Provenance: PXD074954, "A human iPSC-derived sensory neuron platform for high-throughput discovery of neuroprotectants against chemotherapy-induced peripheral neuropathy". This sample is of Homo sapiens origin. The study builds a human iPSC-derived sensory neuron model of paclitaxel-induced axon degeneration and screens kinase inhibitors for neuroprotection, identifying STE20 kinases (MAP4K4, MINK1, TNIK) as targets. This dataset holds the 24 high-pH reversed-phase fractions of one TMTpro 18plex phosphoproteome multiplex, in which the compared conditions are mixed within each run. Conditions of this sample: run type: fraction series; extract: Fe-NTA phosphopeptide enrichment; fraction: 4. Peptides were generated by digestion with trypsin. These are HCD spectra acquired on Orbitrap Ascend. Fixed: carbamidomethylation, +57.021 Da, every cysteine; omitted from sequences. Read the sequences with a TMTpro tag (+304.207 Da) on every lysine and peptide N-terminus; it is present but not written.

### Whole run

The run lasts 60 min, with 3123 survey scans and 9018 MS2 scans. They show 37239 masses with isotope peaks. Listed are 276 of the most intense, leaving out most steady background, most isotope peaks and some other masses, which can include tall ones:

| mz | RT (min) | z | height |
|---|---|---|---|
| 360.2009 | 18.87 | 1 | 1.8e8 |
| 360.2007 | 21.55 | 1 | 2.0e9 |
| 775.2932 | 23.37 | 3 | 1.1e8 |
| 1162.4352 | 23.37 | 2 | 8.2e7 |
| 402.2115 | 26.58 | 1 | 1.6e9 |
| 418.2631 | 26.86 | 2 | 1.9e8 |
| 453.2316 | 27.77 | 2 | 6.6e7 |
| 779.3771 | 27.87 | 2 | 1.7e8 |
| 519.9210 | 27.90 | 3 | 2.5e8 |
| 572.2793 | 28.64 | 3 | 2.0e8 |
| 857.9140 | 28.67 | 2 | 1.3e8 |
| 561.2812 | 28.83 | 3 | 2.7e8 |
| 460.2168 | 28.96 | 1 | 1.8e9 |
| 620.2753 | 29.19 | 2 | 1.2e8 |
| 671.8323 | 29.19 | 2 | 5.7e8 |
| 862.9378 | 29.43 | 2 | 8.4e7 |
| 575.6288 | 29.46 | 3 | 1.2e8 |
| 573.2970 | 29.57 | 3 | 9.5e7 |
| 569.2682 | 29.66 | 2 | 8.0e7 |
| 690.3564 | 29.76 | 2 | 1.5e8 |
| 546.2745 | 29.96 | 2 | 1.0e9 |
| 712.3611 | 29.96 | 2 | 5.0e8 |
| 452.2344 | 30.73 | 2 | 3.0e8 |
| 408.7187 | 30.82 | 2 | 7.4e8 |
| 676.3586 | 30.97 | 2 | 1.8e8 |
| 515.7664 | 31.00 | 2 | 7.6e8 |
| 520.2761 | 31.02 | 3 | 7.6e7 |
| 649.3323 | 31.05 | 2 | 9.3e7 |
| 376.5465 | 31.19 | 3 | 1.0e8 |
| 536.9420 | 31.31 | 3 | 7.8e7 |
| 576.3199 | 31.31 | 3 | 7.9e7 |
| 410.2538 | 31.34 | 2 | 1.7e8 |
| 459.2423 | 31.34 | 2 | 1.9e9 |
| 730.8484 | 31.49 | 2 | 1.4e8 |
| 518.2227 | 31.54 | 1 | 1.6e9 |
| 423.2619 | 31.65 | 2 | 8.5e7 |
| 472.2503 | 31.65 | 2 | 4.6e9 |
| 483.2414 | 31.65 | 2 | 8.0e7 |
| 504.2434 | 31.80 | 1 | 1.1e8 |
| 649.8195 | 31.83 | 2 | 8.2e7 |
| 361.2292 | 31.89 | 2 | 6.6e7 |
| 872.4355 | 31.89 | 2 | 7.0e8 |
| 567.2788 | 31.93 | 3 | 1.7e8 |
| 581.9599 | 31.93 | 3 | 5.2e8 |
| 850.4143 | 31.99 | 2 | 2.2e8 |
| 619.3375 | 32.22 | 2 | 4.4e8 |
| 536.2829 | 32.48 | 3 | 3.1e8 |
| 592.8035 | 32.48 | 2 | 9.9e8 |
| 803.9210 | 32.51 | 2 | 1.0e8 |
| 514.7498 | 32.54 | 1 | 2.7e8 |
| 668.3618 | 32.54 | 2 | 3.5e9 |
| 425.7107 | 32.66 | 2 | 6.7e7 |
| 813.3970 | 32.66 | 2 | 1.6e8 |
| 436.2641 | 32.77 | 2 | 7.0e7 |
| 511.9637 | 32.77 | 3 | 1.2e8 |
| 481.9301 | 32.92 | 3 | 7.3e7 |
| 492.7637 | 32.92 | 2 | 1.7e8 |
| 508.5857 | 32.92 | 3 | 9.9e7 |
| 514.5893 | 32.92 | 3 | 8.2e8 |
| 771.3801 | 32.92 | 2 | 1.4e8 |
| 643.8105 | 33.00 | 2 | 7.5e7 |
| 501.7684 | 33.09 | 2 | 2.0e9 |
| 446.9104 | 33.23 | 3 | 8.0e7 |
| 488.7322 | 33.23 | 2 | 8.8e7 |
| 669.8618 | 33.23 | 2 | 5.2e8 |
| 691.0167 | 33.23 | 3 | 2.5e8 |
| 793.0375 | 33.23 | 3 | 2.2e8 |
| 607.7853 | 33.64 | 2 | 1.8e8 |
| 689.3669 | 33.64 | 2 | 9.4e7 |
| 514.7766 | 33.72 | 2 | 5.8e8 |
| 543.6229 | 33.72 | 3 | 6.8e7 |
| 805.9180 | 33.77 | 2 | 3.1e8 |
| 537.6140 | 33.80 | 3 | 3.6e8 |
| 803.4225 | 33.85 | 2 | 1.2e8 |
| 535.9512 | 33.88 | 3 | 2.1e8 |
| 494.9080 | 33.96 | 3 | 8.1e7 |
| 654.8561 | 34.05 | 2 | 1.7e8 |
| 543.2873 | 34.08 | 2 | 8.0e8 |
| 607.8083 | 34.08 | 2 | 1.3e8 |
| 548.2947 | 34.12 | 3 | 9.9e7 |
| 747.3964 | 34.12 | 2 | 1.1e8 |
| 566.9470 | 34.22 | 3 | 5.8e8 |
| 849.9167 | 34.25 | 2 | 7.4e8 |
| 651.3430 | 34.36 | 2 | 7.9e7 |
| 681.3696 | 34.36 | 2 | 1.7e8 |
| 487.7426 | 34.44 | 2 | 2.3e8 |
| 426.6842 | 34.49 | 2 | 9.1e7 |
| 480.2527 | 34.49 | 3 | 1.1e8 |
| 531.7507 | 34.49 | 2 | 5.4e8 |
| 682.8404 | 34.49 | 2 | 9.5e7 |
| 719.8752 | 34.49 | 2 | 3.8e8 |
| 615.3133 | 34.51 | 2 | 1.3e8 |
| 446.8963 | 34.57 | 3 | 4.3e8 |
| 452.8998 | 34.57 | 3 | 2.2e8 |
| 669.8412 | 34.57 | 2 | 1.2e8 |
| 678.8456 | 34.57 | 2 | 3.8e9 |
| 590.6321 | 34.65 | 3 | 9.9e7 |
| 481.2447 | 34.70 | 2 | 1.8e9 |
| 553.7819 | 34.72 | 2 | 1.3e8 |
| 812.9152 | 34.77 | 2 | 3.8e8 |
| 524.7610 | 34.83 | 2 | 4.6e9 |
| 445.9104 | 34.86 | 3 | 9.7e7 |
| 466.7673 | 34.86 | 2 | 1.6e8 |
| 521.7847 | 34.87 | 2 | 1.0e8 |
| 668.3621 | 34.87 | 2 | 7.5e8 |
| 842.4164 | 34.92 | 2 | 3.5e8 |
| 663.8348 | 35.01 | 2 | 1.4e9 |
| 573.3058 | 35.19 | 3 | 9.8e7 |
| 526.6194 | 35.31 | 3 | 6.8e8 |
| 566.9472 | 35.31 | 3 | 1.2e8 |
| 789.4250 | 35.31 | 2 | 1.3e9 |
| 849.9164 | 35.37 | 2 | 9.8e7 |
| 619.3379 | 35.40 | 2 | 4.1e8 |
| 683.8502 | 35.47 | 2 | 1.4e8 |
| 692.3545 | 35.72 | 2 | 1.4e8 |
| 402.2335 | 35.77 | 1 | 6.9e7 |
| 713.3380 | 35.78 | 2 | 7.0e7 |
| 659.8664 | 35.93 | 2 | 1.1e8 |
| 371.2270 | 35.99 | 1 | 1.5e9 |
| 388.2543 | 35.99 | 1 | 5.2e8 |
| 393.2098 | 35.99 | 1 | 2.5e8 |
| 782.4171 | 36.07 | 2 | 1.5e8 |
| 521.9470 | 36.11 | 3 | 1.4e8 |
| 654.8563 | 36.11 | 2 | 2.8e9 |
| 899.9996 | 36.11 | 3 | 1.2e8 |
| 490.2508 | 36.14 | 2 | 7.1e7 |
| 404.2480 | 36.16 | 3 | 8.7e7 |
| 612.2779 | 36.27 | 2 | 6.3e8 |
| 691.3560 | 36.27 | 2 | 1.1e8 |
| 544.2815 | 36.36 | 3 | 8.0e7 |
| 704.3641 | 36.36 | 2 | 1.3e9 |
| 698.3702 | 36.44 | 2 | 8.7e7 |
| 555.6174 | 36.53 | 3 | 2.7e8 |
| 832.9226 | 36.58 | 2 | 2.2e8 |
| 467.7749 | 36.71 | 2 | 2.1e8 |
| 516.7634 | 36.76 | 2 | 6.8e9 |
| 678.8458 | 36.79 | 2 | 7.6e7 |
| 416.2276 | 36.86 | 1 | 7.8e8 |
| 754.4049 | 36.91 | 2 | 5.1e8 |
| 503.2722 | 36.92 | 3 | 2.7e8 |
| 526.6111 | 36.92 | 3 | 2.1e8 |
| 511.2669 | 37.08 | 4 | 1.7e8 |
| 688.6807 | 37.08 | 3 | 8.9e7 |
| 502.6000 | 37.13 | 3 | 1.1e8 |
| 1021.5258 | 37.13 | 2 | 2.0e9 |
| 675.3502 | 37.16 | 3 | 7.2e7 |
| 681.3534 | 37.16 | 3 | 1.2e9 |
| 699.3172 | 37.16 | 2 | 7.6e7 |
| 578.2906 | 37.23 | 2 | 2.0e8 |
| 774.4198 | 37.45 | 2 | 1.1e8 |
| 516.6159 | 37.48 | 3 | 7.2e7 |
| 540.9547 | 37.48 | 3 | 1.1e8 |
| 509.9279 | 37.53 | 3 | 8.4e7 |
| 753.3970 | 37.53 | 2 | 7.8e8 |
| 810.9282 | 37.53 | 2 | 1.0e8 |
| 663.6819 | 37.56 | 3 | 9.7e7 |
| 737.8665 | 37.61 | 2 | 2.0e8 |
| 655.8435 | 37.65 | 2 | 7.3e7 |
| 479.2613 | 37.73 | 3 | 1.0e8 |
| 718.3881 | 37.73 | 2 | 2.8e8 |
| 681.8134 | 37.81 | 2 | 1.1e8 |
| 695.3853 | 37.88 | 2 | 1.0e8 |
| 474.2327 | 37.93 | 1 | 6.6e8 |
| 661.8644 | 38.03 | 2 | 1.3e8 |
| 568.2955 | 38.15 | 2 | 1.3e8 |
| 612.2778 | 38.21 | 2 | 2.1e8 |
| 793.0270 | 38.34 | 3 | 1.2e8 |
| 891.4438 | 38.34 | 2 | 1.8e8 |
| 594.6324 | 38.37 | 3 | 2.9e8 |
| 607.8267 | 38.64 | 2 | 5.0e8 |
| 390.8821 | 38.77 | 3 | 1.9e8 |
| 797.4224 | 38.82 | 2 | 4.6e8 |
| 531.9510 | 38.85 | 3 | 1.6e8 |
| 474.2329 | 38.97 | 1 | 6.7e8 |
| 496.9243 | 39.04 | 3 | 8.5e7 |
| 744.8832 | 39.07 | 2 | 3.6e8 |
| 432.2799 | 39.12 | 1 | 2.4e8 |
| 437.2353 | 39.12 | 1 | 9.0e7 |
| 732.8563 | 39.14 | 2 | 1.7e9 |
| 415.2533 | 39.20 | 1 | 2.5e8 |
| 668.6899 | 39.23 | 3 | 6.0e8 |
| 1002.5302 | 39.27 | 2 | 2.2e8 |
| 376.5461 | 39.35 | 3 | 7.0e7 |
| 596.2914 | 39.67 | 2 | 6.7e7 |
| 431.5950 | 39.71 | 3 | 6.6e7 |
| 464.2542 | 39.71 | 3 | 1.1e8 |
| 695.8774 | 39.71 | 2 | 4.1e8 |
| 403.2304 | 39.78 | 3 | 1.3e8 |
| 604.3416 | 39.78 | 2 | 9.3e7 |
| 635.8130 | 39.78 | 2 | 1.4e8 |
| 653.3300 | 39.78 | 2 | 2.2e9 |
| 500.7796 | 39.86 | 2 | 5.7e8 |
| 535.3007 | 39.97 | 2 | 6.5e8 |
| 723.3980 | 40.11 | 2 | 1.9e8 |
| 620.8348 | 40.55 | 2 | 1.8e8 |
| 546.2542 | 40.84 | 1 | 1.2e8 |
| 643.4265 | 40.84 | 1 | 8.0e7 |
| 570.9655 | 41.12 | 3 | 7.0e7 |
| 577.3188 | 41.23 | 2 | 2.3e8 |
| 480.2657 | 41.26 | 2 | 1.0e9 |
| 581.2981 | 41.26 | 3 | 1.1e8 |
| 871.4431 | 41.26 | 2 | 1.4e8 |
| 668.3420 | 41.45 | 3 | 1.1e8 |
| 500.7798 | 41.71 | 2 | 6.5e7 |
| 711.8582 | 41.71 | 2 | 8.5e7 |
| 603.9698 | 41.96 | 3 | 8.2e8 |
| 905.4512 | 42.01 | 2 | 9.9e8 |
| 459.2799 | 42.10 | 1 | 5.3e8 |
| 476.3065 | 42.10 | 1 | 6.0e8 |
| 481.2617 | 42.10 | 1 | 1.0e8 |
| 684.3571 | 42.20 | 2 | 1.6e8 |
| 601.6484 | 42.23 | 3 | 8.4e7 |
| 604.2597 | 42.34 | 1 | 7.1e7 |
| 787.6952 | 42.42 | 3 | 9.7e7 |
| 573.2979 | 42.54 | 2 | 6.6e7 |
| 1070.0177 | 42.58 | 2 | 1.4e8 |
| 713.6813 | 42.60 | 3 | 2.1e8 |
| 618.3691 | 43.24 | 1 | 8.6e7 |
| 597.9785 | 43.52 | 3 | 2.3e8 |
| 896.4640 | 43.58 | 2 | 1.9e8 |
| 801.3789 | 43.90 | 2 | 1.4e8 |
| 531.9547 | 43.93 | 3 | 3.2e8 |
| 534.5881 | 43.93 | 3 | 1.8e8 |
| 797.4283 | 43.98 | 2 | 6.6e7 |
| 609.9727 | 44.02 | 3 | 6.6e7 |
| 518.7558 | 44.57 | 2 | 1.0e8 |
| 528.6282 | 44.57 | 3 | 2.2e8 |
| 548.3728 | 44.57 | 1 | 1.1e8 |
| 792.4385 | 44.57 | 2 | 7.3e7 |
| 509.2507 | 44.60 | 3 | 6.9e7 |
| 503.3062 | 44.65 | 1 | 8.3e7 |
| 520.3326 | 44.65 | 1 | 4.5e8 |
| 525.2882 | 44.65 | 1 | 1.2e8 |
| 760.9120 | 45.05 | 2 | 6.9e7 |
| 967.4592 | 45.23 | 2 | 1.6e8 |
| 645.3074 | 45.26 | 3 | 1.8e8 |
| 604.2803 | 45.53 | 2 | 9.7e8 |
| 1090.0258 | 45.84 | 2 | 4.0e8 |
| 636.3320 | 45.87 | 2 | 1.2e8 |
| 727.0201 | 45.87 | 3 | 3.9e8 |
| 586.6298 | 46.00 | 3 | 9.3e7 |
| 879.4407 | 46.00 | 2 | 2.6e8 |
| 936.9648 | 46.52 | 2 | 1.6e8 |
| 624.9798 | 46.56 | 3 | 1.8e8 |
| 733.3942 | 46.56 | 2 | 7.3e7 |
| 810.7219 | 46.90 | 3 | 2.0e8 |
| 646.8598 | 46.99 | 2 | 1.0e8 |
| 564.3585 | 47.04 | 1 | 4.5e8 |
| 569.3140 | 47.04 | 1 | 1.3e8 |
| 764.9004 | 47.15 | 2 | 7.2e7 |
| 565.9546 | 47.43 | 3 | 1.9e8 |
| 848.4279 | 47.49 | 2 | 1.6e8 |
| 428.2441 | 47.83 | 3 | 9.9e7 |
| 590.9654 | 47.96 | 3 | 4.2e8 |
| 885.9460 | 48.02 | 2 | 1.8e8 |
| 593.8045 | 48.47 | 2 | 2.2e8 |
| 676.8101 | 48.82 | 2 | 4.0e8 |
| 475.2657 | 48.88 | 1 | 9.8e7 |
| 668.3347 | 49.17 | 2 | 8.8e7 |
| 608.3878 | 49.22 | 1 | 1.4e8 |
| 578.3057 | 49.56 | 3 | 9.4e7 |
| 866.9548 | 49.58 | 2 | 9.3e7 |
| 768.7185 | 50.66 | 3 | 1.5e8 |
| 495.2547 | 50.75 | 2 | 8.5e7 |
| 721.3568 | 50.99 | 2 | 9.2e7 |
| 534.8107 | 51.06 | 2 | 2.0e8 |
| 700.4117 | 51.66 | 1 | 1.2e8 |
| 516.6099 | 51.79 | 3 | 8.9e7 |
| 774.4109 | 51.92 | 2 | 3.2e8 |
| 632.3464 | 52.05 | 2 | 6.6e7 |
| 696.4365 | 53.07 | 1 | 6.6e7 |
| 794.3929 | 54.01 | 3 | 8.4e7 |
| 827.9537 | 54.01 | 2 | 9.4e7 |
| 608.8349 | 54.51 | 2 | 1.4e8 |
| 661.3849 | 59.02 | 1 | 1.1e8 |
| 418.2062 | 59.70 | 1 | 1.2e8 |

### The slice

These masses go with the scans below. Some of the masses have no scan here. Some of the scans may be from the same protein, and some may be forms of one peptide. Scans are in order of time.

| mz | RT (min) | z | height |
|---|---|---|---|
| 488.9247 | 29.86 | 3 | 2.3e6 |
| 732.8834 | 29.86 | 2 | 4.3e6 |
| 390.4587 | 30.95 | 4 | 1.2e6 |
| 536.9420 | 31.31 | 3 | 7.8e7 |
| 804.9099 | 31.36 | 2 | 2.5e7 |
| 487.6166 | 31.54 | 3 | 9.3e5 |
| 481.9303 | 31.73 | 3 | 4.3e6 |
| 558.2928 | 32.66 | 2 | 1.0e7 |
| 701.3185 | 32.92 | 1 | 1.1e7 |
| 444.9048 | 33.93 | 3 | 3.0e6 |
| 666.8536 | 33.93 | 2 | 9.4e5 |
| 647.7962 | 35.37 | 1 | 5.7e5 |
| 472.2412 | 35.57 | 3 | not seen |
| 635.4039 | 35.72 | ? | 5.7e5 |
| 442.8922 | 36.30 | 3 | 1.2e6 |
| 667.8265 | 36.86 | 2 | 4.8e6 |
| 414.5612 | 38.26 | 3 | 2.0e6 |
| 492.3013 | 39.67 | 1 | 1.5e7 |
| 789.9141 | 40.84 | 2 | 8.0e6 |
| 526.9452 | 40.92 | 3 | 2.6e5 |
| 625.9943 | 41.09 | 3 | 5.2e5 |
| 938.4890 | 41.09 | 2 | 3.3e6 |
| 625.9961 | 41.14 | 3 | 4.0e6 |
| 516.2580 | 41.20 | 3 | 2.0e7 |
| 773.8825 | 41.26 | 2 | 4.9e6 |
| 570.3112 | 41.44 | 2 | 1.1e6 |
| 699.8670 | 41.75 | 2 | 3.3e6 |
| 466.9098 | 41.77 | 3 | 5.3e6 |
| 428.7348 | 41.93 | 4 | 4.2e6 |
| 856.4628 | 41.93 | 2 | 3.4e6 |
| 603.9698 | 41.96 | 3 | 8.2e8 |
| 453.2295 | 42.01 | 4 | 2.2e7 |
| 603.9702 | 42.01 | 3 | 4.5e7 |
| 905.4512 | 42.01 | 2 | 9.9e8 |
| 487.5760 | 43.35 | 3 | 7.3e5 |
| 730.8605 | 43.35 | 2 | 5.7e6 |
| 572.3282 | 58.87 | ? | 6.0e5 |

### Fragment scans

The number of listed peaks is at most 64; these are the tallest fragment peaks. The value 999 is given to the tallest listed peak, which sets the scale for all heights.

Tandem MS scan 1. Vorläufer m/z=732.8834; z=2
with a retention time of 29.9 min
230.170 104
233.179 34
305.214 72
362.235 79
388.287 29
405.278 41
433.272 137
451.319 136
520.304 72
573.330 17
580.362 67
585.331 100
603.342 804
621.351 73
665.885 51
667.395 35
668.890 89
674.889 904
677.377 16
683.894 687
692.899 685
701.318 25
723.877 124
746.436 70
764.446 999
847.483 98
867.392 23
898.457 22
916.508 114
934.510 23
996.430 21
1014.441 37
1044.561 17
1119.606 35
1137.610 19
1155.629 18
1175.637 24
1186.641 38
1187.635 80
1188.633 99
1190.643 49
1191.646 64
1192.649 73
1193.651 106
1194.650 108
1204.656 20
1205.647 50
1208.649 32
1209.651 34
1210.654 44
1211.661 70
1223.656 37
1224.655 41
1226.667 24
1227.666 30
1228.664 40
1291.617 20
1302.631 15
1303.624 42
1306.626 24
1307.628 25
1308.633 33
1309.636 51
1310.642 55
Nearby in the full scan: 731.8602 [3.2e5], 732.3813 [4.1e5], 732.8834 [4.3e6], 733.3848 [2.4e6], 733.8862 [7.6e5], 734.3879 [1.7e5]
Assigned peaks:
305.214 whole tag
362.235 b1
405.278 a2
433.272 b2
451.319 y1
520.304 b3
580.362 y2
603.342 b4-98
667.395 y3
683.894 precursor-98^2+
701.318 b4
723.877 precursor-18^2+
746.436 y4-18
764.446 y4
847.483 y5-98
867.392 b6-18
934.510 y6-98
996.430 b7-18
1014.441 b7
Sequences that fit: {"GAST(+79.97)PSEK": "high, 99%"}

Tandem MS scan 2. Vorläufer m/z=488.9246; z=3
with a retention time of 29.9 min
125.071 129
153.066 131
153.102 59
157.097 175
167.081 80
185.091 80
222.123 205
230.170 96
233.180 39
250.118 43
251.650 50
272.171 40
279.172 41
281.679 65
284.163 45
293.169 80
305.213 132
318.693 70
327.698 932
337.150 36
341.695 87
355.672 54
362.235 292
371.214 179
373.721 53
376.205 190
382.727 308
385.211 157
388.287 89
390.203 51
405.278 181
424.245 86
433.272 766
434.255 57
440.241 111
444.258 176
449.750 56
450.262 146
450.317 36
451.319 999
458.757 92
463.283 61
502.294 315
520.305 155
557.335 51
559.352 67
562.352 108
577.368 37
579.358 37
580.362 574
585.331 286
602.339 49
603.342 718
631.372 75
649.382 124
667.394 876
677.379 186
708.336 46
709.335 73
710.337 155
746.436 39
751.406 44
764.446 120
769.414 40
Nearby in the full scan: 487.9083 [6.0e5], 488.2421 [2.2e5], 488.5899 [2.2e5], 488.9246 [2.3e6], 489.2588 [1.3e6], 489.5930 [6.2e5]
Same neutral mass as scan 1, at another charge and at about the same time. Recurring here: scan 1's b1, b2, b3, y1, y2, y3 and y4.
Assigned peaks:
157.097 PS-28 internal
167.081 PS-18 internal
185.091 PS internal
281.679 y2-18^2+
305.213 whole tag
362.235 b1
373.721 y4-18^2+
382.727 y4^2+
405.278 a2
424.245 y5-98^2+
433.272 b2
451.319 y1
502.294 b3-18
520.305 b3
562.352 y2-18
580.362 y2
603.342 b4-98
649.382 y3-18
667.394 y3
746.436 y4-18
764.446 y4
Sequences that fit: {"GAST(+79.97)PSEK": "fairly high, 95%"}

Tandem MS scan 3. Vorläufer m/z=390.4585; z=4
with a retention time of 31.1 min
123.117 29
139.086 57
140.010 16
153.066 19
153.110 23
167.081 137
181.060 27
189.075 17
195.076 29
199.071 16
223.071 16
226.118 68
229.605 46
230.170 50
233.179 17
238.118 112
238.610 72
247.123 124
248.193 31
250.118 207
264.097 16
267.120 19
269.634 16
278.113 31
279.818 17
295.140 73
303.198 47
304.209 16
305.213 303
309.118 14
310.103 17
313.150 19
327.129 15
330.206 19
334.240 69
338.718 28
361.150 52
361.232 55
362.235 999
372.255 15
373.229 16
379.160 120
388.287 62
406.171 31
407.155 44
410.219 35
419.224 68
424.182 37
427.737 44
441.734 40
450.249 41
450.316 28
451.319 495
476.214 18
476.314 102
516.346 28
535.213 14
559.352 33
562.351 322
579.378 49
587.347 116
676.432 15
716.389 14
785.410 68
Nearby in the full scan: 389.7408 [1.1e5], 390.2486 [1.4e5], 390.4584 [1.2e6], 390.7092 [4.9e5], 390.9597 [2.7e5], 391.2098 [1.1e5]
Assigned peaks:
226.118 PQ internal
305.213 whole tag
330.206 y3-17^2+
334.240 a1
338.718 y3^2+
362.235 b1
373.229 y4-98^2+
451.319 y1
559.352 a3
562.351 y2-17
579.378 y2
587.347 b3
676.432 y3
716.389 b4
785.410 b5-98
Sequences that fit: {"GPQES(+79.97)PQK": "high, 99%"}

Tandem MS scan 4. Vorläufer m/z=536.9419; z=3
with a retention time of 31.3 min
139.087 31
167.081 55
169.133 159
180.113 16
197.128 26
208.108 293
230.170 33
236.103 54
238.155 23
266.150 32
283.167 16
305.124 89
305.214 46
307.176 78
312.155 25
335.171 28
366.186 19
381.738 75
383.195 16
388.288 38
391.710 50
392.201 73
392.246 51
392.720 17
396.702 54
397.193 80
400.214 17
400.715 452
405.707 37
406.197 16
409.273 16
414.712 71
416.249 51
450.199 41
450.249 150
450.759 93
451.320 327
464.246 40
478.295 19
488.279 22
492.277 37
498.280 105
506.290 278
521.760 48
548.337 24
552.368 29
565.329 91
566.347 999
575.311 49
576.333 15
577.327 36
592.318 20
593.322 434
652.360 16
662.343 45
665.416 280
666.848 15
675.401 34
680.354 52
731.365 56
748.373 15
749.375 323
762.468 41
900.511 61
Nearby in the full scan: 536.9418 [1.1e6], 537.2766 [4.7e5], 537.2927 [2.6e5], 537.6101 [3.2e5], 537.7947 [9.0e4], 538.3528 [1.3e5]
Assigned peaks:
169.133 PV-28 internal
197.128 PV internal
305.214 whole tag
312.155 PVD internal
381.738 y4^2+
392.246 b1
416.249 y5-98^2+
451.320 y1
478.295 a2
488.279 b2-18
506.290 b2
548.337 y2-18
565.329 a3
566.347 y2
575.311 b3-18
593.322 b3
652.360 a4
662.343 b4-18
665.416 y3
680.354 b4
749.375 b5-98
762.468 y4
Sequences that fit: {"SNSSS(+79.97)PVDK": "high, 99%"}

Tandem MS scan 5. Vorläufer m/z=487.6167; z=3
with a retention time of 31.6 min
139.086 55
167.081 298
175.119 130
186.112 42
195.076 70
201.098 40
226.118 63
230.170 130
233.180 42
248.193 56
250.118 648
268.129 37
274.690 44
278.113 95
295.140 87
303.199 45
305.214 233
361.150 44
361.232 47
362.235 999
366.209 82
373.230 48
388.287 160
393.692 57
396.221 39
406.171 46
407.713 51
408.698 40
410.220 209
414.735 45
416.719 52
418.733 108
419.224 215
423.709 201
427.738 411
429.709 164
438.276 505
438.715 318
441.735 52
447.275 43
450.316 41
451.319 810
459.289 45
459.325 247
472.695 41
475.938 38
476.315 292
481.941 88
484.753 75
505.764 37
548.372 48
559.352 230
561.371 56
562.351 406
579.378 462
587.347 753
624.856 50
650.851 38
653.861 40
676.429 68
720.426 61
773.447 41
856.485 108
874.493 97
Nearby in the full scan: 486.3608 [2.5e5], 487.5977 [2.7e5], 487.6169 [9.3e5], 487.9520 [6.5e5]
Against scan 3, this peptide measures about 97.98 Da lighter. Recurring here: scan 3's b1, b3, y1, y2 and y3.
Assigned peaks:
139.086 S(-18.01)P-28 internal
167.081 S(-18.01)P internal
226.118 PQ internal
295.140 S(-18.01)PQ internal
305.214 whole tag
362.235 b1
373.230 y4^2+
451.319 y1
459.289 b2
481.941 precursor-17^3+
559.352 a3
561.371 y2-18
562.351 y2-17
579.378 y2
587.347 b3
676.429 y3
856.485 y5-18
874.493 y5
Sequences that fit: {"GPQES(-18.01)PQK": "fairly high, 85%"}

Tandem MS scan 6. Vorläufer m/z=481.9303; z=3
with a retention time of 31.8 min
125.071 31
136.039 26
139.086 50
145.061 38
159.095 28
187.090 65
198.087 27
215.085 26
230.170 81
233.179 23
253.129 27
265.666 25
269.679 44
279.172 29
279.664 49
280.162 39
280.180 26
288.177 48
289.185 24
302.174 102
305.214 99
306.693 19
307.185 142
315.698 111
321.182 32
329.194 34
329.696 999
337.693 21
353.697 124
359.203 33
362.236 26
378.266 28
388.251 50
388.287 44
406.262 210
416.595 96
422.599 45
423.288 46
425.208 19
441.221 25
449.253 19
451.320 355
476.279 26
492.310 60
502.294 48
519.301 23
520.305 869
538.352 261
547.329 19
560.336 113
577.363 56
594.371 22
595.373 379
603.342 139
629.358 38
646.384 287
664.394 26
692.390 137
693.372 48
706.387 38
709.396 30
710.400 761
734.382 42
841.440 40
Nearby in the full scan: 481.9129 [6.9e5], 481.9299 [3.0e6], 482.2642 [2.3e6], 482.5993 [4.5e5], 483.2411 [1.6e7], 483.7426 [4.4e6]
Assigned peaks:
269.679 y2^2+
289.185 y3-18^2+
305.214 whole tag
378.266 a1
406.262 b1
451.320 y1
538.352 y2
577.363 y3-18
595.373 y3
Sequences that fit: {"TPCGEGSK": "low, 50%"}

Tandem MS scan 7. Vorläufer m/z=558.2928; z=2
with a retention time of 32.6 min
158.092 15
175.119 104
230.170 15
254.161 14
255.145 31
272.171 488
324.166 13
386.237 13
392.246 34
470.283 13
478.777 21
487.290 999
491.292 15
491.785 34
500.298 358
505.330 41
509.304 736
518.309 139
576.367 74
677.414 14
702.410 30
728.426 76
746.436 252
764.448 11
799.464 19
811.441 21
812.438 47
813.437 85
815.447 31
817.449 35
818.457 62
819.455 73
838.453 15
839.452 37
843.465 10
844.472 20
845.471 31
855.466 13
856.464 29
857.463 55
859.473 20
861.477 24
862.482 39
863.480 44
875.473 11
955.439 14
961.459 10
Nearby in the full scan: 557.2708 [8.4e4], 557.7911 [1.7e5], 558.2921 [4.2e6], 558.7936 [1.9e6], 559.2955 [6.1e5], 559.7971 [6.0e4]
Assigned peaks:
158.092 y1-17
175.119 y1
254.161 y2-18
255.145 y2-17
272.171 y2
509.304 precursor-98^2+
576.367 b3
677.414 b4
746.436 b5-98
Sequences that fit: {"ITGTS(+79.97)PR": "medium, 70%", "SVVSS(+79.97)PR": "very low, 25%"}
More than one sequence is compatible with the scan.

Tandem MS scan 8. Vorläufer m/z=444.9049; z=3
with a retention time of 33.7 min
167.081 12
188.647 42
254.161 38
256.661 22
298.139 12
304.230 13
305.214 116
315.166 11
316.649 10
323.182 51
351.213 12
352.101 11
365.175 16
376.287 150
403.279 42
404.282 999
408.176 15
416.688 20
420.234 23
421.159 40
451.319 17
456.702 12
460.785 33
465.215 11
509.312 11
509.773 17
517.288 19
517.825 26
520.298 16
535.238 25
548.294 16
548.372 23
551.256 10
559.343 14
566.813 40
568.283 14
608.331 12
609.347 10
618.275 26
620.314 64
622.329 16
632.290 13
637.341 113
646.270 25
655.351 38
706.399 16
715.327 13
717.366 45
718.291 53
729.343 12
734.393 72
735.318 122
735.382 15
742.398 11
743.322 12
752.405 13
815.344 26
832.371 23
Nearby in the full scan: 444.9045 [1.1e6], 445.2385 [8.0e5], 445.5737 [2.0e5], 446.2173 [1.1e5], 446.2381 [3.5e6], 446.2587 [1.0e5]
Assigned peaks:
254.161 PR internal
298.139 y3-17
305.214 whole tag
315.166 y3
351.213 PPR internal
376.287 a1
404.282 b1
408.176 y7-17^2+
416.688 y7^2+
421.159 PRS(+79.97) internal
456.702 y8-17^2+
460.785 b6-98^2+
465.215 y8^2+
509.312 b7-98^2+
509.773 b6^2+
622.329 b8^2+
637.341 y6-98
646.270 PRS(+79.97)PQ internal
718.291 y6-17
734.393 y7-98
735.318 y6
743.322 PPRS(+79.97)PQ internal
815.344 y7-17
832.371 y7
Sequences that fit: {"VPPPRS(+79.97)PQA": "high, 99%"}

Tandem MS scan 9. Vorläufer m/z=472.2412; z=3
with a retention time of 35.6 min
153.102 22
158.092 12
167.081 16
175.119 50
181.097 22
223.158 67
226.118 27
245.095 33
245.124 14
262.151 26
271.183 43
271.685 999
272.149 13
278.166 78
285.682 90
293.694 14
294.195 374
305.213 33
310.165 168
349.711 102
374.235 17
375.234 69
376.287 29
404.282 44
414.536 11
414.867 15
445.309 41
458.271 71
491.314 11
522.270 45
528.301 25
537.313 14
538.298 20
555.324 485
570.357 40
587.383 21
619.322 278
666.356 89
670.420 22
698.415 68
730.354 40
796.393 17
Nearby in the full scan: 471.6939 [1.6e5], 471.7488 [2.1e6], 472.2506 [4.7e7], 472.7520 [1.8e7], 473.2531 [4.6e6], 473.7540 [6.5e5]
Assigned peaks:
158.092 y1-17
175.119 y1
245.124 y2-17
262.151 y2
278.166 y5-64^2+
305.213 whole tag
310.165 y5^2+
375.234 y3
376.287 a1
404.282 b1
458.271 y4-64
522.270 y4
555.324 y5-64
570.357 b3-98
619.322 y5
698.415 b4-98
730.354 y6-17
796.393 b4
Sequences that fit: {"VS(+79.97)PQPM(+15.99)ISR": "high, 99%"}

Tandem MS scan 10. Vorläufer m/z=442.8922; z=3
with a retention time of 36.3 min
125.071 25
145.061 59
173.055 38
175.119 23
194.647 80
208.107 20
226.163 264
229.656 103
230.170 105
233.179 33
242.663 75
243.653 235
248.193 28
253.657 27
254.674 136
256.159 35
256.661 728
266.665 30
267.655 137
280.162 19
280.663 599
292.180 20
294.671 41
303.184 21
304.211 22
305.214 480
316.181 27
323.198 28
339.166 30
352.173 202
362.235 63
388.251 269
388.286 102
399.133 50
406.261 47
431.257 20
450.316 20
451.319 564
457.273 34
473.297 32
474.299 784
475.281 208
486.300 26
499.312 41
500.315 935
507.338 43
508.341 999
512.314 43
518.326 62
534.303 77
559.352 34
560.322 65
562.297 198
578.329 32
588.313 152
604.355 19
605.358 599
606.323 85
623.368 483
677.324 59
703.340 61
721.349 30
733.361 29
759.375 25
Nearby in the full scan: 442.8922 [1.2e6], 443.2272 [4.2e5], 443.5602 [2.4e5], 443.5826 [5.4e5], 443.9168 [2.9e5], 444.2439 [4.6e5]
Assigned peaks: none
Sequences that fit: no confident match

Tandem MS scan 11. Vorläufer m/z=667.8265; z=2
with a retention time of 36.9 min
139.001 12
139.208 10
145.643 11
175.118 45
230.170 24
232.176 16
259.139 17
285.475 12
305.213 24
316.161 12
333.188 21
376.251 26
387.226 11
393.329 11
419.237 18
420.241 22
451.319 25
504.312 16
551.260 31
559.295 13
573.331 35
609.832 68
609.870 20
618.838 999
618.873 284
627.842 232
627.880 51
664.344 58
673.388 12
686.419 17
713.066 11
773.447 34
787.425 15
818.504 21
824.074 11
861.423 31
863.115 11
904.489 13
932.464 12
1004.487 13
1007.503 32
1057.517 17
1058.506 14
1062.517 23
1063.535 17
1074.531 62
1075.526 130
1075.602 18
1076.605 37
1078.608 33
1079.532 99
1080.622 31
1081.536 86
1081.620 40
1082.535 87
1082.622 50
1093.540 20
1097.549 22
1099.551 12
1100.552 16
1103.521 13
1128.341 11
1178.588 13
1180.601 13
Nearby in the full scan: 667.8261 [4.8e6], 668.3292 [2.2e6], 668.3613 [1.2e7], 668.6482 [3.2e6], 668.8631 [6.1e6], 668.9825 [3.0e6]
Assigned peaks:
175.118 y1
259.139 y2-17
305.213 whole tag
316.161 y3-17
333.188 y3
376.251 b1
504.312 b2
551.260 y5
573.331 b3-98
618.838 precursor-98^2+
664.344 y6
686.419 b4-98
773.447 b5-98
861.423 y8-98
904.489 b6-98
Sequences that fit: {"AQS(+79.97)LSMGTR": "fairly high, 95%"}

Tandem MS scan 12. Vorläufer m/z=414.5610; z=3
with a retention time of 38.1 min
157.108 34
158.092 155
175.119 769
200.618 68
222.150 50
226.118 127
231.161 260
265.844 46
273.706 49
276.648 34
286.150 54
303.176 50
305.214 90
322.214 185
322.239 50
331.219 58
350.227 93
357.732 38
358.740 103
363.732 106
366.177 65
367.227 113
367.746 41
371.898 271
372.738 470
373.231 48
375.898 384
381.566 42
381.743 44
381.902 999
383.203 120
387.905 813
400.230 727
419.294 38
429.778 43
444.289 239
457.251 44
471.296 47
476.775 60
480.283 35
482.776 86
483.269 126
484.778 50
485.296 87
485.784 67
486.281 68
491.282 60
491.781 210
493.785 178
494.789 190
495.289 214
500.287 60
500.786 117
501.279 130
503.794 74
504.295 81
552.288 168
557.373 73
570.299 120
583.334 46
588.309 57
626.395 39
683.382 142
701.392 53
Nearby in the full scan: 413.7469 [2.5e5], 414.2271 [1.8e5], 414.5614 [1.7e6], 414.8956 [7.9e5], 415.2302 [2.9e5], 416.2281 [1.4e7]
Assigned peaks:
157.108 y1-18
158.092 y1-17
175.119 y1
200.618 y3^2+
226.118 PQ internal
231.161 b1^2+
286.150 y2-17
303.176 y2
305.214 whole tag
322.214 b3-98^2+
372.738 b4-98^2+
381.902 precursor-98^3+
383.203 y3-17
400.230 y3
483.269 y4-18
485.296 b6-98^2+
501.279 y4
557.373 b2-17
570.299 y5-98
683.382 y6-98
Sequences that fit: {"RLS(+79.97)TPQR": "medium, 65%", "RLST(+79.97)PQR": "very low, 30%"}
The peaks do not settle the modification site.

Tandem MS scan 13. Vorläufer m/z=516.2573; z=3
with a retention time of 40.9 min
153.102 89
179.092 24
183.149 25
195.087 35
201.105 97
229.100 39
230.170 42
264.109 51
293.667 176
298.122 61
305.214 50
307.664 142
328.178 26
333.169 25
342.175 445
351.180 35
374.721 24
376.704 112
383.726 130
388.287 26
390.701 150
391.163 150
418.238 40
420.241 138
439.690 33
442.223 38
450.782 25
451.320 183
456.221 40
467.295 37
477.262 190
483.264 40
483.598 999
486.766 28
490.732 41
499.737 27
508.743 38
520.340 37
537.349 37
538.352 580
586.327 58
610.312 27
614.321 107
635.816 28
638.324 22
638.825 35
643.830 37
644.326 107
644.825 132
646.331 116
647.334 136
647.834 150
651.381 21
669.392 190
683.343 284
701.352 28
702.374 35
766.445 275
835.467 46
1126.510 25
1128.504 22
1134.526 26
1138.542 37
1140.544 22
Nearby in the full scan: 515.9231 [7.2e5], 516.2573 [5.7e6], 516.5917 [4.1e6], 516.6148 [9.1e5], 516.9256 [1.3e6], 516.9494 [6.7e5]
Assigned peaks:
195.087 GH internal
201.105 PM-28 internal
229.100 PM internal
305.214 whole tag
307.664 b3^2+
342.175 b4-98^2+
374.721 y4-18^2+
383.726 y4^2+
390.701 b5-98^2+
391.163 b4^2+
418.238 y5-98^2+
420.241 b1
439.690 b5^2+
451.320 y1
456.221 b6-98^2+
477.262 b2
483.598 precursor-98^3+
486.766 y6-98^2+
499.737 b7-98^2+
520.340 y2-18
538.352 y2
586.327 a3
614.321 b3
651.381 y3-18
669.392 y3
683.343 b4-98
766.445 y4
835.467 y5-98
Sequences that fit: {"DGHS(+79.97)PMSK": "high, 99%"}

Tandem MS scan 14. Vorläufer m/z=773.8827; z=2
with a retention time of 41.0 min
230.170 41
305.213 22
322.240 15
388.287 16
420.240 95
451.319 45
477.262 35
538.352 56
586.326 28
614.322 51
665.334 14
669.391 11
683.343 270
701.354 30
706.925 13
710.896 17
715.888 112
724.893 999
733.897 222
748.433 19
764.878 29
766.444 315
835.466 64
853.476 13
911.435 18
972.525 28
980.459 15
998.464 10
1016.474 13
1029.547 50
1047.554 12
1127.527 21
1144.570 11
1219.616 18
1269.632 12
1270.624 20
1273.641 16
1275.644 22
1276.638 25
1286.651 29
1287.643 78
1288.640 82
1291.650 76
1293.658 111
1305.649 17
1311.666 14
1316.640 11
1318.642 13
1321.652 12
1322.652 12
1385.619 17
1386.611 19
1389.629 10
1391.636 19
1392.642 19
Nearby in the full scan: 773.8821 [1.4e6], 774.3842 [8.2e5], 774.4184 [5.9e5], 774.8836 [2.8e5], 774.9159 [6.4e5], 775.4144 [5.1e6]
Same neutral mass as scan 13, in a different charge state and at about the same time. Recurring here: scan 13's b1, b2, b3, y1, y2, y3 and y4.
Assigned peaks:
305.213 whole tag
420.240 b1
451.319 y1
477.262 b2
538.352 y2
586.326 a3
614.322 b3
669.391 y3
683.343 b4-98
724.893 precursor-98^2+
748.433 y4-18
764.878 precursor-18^2+
766.444 y4
835.466 y5-98
911.435 b6-98
972.525 y6-98
998.464 b7-98
1029.547 y7-98
1127.527 y7
Sequences that fit: {"DGHS(+79.97)PMSK": "high, 99%"}

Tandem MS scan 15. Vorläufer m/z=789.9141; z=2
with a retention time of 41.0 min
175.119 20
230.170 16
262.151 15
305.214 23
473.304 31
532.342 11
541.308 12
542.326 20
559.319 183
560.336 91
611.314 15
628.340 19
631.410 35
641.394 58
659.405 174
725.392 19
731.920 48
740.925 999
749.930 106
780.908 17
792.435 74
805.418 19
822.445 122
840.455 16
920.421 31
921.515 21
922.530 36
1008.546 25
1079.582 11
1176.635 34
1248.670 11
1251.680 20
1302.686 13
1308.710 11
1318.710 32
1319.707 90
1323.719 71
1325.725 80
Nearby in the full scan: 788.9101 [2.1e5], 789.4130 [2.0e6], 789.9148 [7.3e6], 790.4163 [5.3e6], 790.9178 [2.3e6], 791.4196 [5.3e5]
Assigned peaks:
175.119 y1
262.151 y2
305.214 whole tag
473.304 b2
532.342 a3
541.308 y5-18
542.326 b3-18
559.319 y5
560.336 b3
628.340 y6-98
631.410 a4
641.394 b4-18
659.405 b4
725.392 y7-98
740.925 precursor-98^2+
780.908 precursor-18^2+
822.445 y8-98
920.421 y8
921.515 y9-98
922.530 b7-98
1008.546 y10-98
1079.582 y11-98
Sequences that fit: {"PASVPPS(+79.97)PSLSR": "high, 98%"}

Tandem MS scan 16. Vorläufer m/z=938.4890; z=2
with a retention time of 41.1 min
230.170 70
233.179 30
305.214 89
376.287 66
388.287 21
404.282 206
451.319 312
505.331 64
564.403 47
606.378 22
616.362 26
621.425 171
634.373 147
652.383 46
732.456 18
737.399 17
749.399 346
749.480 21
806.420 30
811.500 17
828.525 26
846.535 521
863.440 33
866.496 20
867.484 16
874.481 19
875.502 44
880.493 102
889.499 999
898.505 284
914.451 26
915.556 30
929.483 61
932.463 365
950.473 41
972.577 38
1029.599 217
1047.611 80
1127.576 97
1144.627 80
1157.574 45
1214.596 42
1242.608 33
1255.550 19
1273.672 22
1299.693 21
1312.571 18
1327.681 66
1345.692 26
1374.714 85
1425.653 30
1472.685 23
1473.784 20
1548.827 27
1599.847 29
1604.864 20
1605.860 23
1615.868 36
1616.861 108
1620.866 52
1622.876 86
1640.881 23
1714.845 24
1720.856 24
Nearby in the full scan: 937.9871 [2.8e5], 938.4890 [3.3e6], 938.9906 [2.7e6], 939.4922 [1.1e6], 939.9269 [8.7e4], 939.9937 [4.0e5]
Assigned peaks:
305.214 whole tag
376.287 a1
404.282 b1
451.319 y1
564.403 y2
616.362 b3-98
621.425 y3
732.456 y4-17
749.480 y4
846.535 y5
889.499 precursor-98^2+
915.556 y6-18
929.483 precursor-18^2+
932.463 b7-98
972.577 y7-18
1029.599 y8-18
1047.611 y8
1144.627 y9-18
1157.574 b9-98
1214.596 b10-98
1255.550 b9
1273.672 y10-18
1312.571 b10
1327.681 b11-98
1374.714 y11-98
1425.653 b11
1472.685 y11
Sequences that fit: {"VT(+79.97)EN(+0.98)GGSPQGIK": "fairly high, 90%"}

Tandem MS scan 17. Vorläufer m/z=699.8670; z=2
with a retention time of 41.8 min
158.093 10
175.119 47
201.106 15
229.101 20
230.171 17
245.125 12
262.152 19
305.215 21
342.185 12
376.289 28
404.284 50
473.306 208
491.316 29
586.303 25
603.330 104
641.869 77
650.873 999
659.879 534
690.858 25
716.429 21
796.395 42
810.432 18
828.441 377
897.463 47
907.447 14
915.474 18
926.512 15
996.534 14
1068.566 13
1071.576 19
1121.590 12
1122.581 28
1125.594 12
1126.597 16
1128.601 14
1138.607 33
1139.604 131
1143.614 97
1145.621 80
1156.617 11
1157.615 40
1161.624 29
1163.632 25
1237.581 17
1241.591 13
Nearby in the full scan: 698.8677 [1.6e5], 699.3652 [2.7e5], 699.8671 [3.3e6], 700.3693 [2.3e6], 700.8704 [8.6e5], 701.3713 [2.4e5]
Relative to scan 9, this peptide measures about 15.98 Da lighter. The peaks in common include scan 9's b1, b4, y1 and y2. Shifted by that mass: scan 9's y5 to 603.330.
Assigned peaks:
158.093 y1-17
175.119 y1
201.106 PM-28 internal
229.101 PM internal
245.125 y2-17
262.152 y2
305.215 whole tag
342.185 PMI internal
376.289 a1
404.284 b1
473.306 b2-98
586.303 y5-17
603.330 y5
650.873 precursor-98^2+
690.858 precursor-18^2+
796.395 b4
810.432 y7-18
828.441 y7
897.463 y8-98
926.512 b6-98
Sequences that fit: {"VS(+79.97)PQPMISR": "fairly high, 90%"}

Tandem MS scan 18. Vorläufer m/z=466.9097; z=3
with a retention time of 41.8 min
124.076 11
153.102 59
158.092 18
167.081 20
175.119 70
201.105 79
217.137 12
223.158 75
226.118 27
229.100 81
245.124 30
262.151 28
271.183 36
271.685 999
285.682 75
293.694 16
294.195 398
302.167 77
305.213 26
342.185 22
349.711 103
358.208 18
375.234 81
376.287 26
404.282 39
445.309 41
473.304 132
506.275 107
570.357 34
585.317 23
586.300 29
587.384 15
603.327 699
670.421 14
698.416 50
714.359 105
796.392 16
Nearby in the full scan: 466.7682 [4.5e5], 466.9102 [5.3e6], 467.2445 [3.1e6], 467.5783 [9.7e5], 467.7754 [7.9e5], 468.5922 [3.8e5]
The same neutral mass as scan 17, in a different charge state and at about the same time. The peaks in common include that scan's b1, b4, y1, y2 and y5.
Assigned peaks:
158.092 y1-17
175.119 y1
201.105 PM-28 internal
226.118 PQ internal
229.100 PM internal
245.124 y2-17
262.151 y2
302.167 y5^2+
305.213 whole tag
342.185 PMI internal
358.208 y3-17
375.234 y3
376.287 a1
404.282 b1
473.304 b2-98
506.275 y4
570.357 b3-98
585.317 y5-18
586.300 y5-17
603.327 y5
698.416 b4-98
714.359 y6-17
796.392 b4
Sequences that fit: {"VS(+79.97)PQPMISR": "high, 99%"}

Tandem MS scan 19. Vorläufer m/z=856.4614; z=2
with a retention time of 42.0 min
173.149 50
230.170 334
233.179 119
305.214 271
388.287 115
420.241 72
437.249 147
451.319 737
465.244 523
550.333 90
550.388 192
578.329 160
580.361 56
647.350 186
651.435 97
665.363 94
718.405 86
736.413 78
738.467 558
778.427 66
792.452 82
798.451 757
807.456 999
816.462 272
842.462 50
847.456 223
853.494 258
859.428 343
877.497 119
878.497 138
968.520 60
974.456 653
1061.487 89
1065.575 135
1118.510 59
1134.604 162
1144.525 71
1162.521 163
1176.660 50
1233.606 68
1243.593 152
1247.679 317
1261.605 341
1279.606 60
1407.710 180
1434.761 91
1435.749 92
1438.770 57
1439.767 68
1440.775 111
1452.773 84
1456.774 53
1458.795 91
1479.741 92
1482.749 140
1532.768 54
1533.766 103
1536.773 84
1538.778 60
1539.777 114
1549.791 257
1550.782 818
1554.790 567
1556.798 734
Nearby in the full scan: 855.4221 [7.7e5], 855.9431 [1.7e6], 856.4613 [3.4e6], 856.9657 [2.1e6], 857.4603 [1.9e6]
Assigned peaks:
305.214 whole tag
437.249 a1
451.319 y1
465.244 b1
550.333 a2
550.388 y2
578.329 b2
647.350 b3
651.435 y3
738.467 y4
847.456 precursor-18^2+
853.494 y5
859.428 b5
968.520 y6
974.456 b6
1061.487 b7
1065.575 y7
1134.604 y8
1144.525 b8-18
1233.606 a9
1243.593 b9-18
1247.679 y9
1261.605 b9
Sequences that fit: {"CLS(-18.01)PDDSTVK": "fairly high, 90%"}

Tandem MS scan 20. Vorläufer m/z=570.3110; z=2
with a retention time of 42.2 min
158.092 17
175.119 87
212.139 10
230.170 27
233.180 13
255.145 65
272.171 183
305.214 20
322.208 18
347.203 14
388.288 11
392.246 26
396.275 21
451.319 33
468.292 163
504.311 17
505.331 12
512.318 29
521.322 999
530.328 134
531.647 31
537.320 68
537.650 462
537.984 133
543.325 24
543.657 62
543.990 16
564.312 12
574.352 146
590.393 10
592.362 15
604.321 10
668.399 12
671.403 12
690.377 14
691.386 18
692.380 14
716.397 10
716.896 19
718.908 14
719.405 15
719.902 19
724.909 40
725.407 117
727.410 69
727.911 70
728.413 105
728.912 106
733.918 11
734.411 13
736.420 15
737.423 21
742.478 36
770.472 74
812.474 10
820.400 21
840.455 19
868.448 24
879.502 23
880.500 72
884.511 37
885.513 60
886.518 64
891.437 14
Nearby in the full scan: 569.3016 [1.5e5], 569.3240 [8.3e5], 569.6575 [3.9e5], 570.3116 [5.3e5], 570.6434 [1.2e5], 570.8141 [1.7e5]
Assigned peaks:
158.092 y1-17
175.119 y1
255.145 y2-17
272.171 y2
305.214 whole tag
392.246 b1
468.292 y4
505.331 b2
521.322 precursor-98^2+
574.352 b3-98
671.403 b4-98
770.472 b5-98
840.455 a5
868.448 b5
Sequences that fit: {"SLS(+79.97)PVPR": "high, 99%"}

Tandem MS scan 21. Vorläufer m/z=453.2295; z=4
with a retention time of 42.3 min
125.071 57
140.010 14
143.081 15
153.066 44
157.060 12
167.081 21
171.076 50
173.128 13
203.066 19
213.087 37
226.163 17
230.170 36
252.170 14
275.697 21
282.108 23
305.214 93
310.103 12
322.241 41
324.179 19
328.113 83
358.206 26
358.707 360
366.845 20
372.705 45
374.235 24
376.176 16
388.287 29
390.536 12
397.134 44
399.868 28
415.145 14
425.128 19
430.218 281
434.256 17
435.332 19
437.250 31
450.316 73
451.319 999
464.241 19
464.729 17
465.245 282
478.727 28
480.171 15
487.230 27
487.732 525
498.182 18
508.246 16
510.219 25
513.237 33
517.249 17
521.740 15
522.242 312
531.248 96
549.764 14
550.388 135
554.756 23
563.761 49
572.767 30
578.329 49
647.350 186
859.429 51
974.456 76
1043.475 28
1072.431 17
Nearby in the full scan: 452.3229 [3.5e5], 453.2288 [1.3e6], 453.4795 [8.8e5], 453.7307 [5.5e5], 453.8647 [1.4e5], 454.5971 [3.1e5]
Against scan 19, this peptide measures about 97.98 Da heavier. The peaks in common include scan 19's b1, b2, y1 and y2. Moved by the same mass: that scan's b6 to 1072.431.
Assigned peaks:
226.163 y1^2+
275.697 y2^2+
305.214 whole tag
328.113 PDD internal
415.145 PDDS internal
437.250 a1
451.319 y1
465.245 b1
550.388 y2
578.329 b2
647.350 b3-98
859.429 b5-98
974.456 b6-98
1072.431 b6
Sequences that fit: {"CLS(+79.97)PDDSTVK": "high, 99%"}

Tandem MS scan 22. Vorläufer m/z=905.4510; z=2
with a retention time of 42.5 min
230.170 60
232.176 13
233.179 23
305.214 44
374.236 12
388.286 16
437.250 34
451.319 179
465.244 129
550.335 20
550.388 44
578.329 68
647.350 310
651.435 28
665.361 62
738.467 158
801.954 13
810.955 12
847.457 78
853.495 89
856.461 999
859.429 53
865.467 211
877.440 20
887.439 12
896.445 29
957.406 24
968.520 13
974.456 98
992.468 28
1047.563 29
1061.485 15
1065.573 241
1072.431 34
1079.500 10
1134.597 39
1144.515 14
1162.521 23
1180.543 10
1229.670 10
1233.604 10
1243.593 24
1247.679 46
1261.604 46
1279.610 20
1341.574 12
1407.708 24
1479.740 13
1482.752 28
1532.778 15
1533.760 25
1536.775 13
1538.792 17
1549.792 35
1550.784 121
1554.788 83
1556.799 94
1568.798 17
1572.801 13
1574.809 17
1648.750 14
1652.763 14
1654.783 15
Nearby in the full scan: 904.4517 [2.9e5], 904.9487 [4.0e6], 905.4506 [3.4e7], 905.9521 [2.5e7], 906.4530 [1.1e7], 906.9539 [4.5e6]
The same neutral mass as scan 21, in a different charge state and at about the same time. The peaks in common include scan 21's b1, b2, b6, y1 and y2.
Assigned peaks:
305.214 whole tag
437.250 a1
451.319 y1
465.244 b1
550.335 a2
550.388 y2
578.329 b2
647.350 b3-98
651.435 y3
738.467 y4
853.495 y5
856.461 precursor-98^2+
859.429 b5-98
896.445 precursor-18^2+
957.406 b5
968.520 y6
974.456 b6-98
1047.563 y7-18
1061.485 b7-98
1065.573 y7
1072.431 b6
1134.597 y8-98
1247.679 y9-98
1261.604 b9-98
1341.574 b9-18
Sequences that fit: {"CLS(+79.97)PDDSTVK": "high, 99%"}

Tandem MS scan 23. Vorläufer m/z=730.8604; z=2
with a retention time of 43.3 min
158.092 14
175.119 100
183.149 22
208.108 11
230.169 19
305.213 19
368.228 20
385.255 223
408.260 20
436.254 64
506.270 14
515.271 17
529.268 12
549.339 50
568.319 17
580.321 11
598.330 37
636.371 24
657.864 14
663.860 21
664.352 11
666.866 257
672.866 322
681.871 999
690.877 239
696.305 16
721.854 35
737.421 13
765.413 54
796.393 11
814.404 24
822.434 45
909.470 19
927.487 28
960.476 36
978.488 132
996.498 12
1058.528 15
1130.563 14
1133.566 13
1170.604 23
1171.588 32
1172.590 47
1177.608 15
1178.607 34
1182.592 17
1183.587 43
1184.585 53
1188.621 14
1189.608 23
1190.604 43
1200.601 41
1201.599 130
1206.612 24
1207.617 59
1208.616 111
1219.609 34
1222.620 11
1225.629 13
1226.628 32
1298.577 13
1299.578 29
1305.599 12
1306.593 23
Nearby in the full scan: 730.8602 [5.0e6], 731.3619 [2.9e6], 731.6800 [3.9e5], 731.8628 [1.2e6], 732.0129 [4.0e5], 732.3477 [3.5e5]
Assigned peaks:
158.092 y1-17
175.119 y1
305.213 whole tag
368.228 y3-17
385.255 y3
408.260 a1
436.254 b1
549.339 b2
598.330 y6-98
636.371 b3
681.871 precursor-98^2+
696.305 y6
721.854 precursor-18^2+
737.421 a4
765.413 b4
814.404 y8-98
822.434 b5
909.470 b6
927.487 y9-98
978.488 b7-98
1188.621 b9-98
Sequences that fit: {"MISEGSS(+79.97)PIR": "high, 99%"}

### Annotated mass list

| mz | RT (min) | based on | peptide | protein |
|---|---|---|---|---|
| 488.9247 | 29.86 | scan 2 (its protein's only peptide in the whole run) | GAST(+79.97)PSEK | MYO9B (rests on one peptide) |
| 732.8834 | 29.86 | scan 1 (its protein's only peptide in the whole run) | GAST(+79.97)PSEK | MYO9B (rests on one peptide) |
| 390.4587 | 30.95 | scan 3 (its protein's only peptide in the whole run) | GPQES(+79.97)PQK | STK11IP (rests on one peptide) |
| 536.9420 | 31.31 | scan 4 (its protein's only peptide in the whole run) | SNSSS(+79.97)PVDK | GPBP1 (rests on one peptide) |
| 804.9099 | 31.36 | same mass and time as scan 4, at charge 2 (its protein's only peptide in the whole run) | SNSSS(+79.97)PVDK | GPBP1 (rests on one peptide) |
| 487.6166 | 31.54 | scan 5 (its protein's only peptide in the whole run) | GPQES(-18.01)PQK | STK11IP (rests on one peptide) |
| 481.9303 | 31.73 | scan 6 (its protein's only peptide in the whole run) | TPCGEGSK (uncertain) | RPS20, if the peptide is right (rests on one peptide) |
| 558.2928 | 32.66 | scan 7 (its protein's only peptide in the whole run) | ITGTS(+79.97)PR (uncertain) | MXRA5, if the peptide is right (rests on one peptide) |
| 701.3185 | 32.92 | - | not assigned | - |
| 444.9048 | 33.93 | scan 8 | VPPPRS(+79.97)PQA | MAP1A |
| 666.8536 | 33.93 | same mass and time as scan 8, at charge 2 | VPPPRS(+79.97)PQA | MAP1A |
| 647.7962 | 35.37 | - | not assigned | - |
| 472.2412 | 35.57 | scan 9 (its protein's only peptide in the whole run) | VS(+79.97)PQPM(+15.99)ISR | SLAIN2 (rests on one peptide) |
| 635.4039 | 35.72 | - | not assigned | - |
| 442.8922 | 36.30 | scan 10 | not assigned | - |
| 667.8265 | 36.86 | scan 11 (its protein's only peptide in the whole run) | AQS(+79.97)LSMGTR | AASS (rests on one peptide) |
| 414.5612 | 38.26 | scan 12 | RLS(+79.97)TPQR (site uncertain) | AHNAK2 |
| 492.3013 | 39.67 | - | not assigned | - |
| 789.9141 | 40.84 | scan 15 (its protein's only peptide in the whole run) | PASVPPS(+79.97)PSLSR | GYS1 (rests on one peptide) |
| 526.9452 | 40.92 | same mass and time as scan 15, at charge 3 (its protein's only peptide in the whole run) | PASVPPS(+79.97)PSLSR | GYS1 (rests on one peptide) |
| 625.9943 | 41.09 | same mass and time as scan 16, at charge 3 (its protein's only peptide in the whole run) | VT(+79.97)EN(+0.98)GGSPQGIK | RREB1 (rests on one peptide) |
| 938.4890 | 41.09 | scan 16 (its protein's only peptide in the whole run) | VT(+79.97)EN(+0.98)GGSPQGIK | RREB1 (rests on one peptide) |
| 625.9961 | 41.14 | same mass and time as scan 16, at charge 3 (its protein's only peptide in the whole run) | VT(+79.97)EN(+0.98)GGSPQGIK | RREB1 (rests on one peptide) |
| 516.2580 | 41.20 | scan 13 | DGHS(+79.97)PMSK | MAP1A |
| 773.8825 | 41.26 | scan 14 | DGHS(+79.97)PMSK | MAP1A |
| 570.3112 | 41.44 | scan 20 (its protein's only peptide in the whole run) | SLS(+79.97)PVPR | BCLAF3 (rests on one peptide) |
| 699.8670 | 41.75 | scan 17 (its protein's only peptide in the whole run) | VS(+79.97)PQPMISR | SLAIN2 (rests on one peptide) |
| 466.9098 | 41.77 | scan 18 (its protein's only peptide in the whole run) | VS(+79.97)PQPMISR | SLAIN2 (rests on one peptide) |
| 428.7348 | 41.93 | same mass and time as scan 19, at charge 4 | CLS(-18.01)PDDSTVK | MAP1A |
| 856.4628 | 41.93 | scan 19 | CLS(-18.01)PDDSTVK | MAP1A |
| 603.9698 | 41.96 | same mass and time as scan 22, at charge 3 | CLS(+79.97)PDDSTVK | MAP1A |
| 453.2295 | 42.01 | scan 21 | CLS(+79.97)PDDSTVK | MAP1A |
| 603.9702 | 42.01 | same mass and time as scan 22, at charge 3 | CLS(+79.97)PDDSTVK | MAP1A |
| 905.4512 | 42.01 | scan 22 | CLS(+79.97)PDDSTVK | MAP1A |
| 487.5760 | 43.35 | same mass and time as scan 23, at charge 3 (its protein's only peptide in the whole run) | MISEGSS(+79.97)PIR | MAPK8IP2 (rests on one peptide) |
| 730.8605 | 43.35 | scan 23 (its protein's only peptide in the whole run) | MISEGSS(+79.97)PIR | MAPK8IP2 (rests on one peptide) |
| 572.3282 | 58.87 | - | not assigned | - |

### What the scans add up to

- Scans 8, 13, 14, 19, 21 and 22: 3 peptides of Microtubule-associated protein 1A (MAP1A, P78559). These scans cover residues 984-993, 1064-1072 and 2661-2668 of its 2803 residues.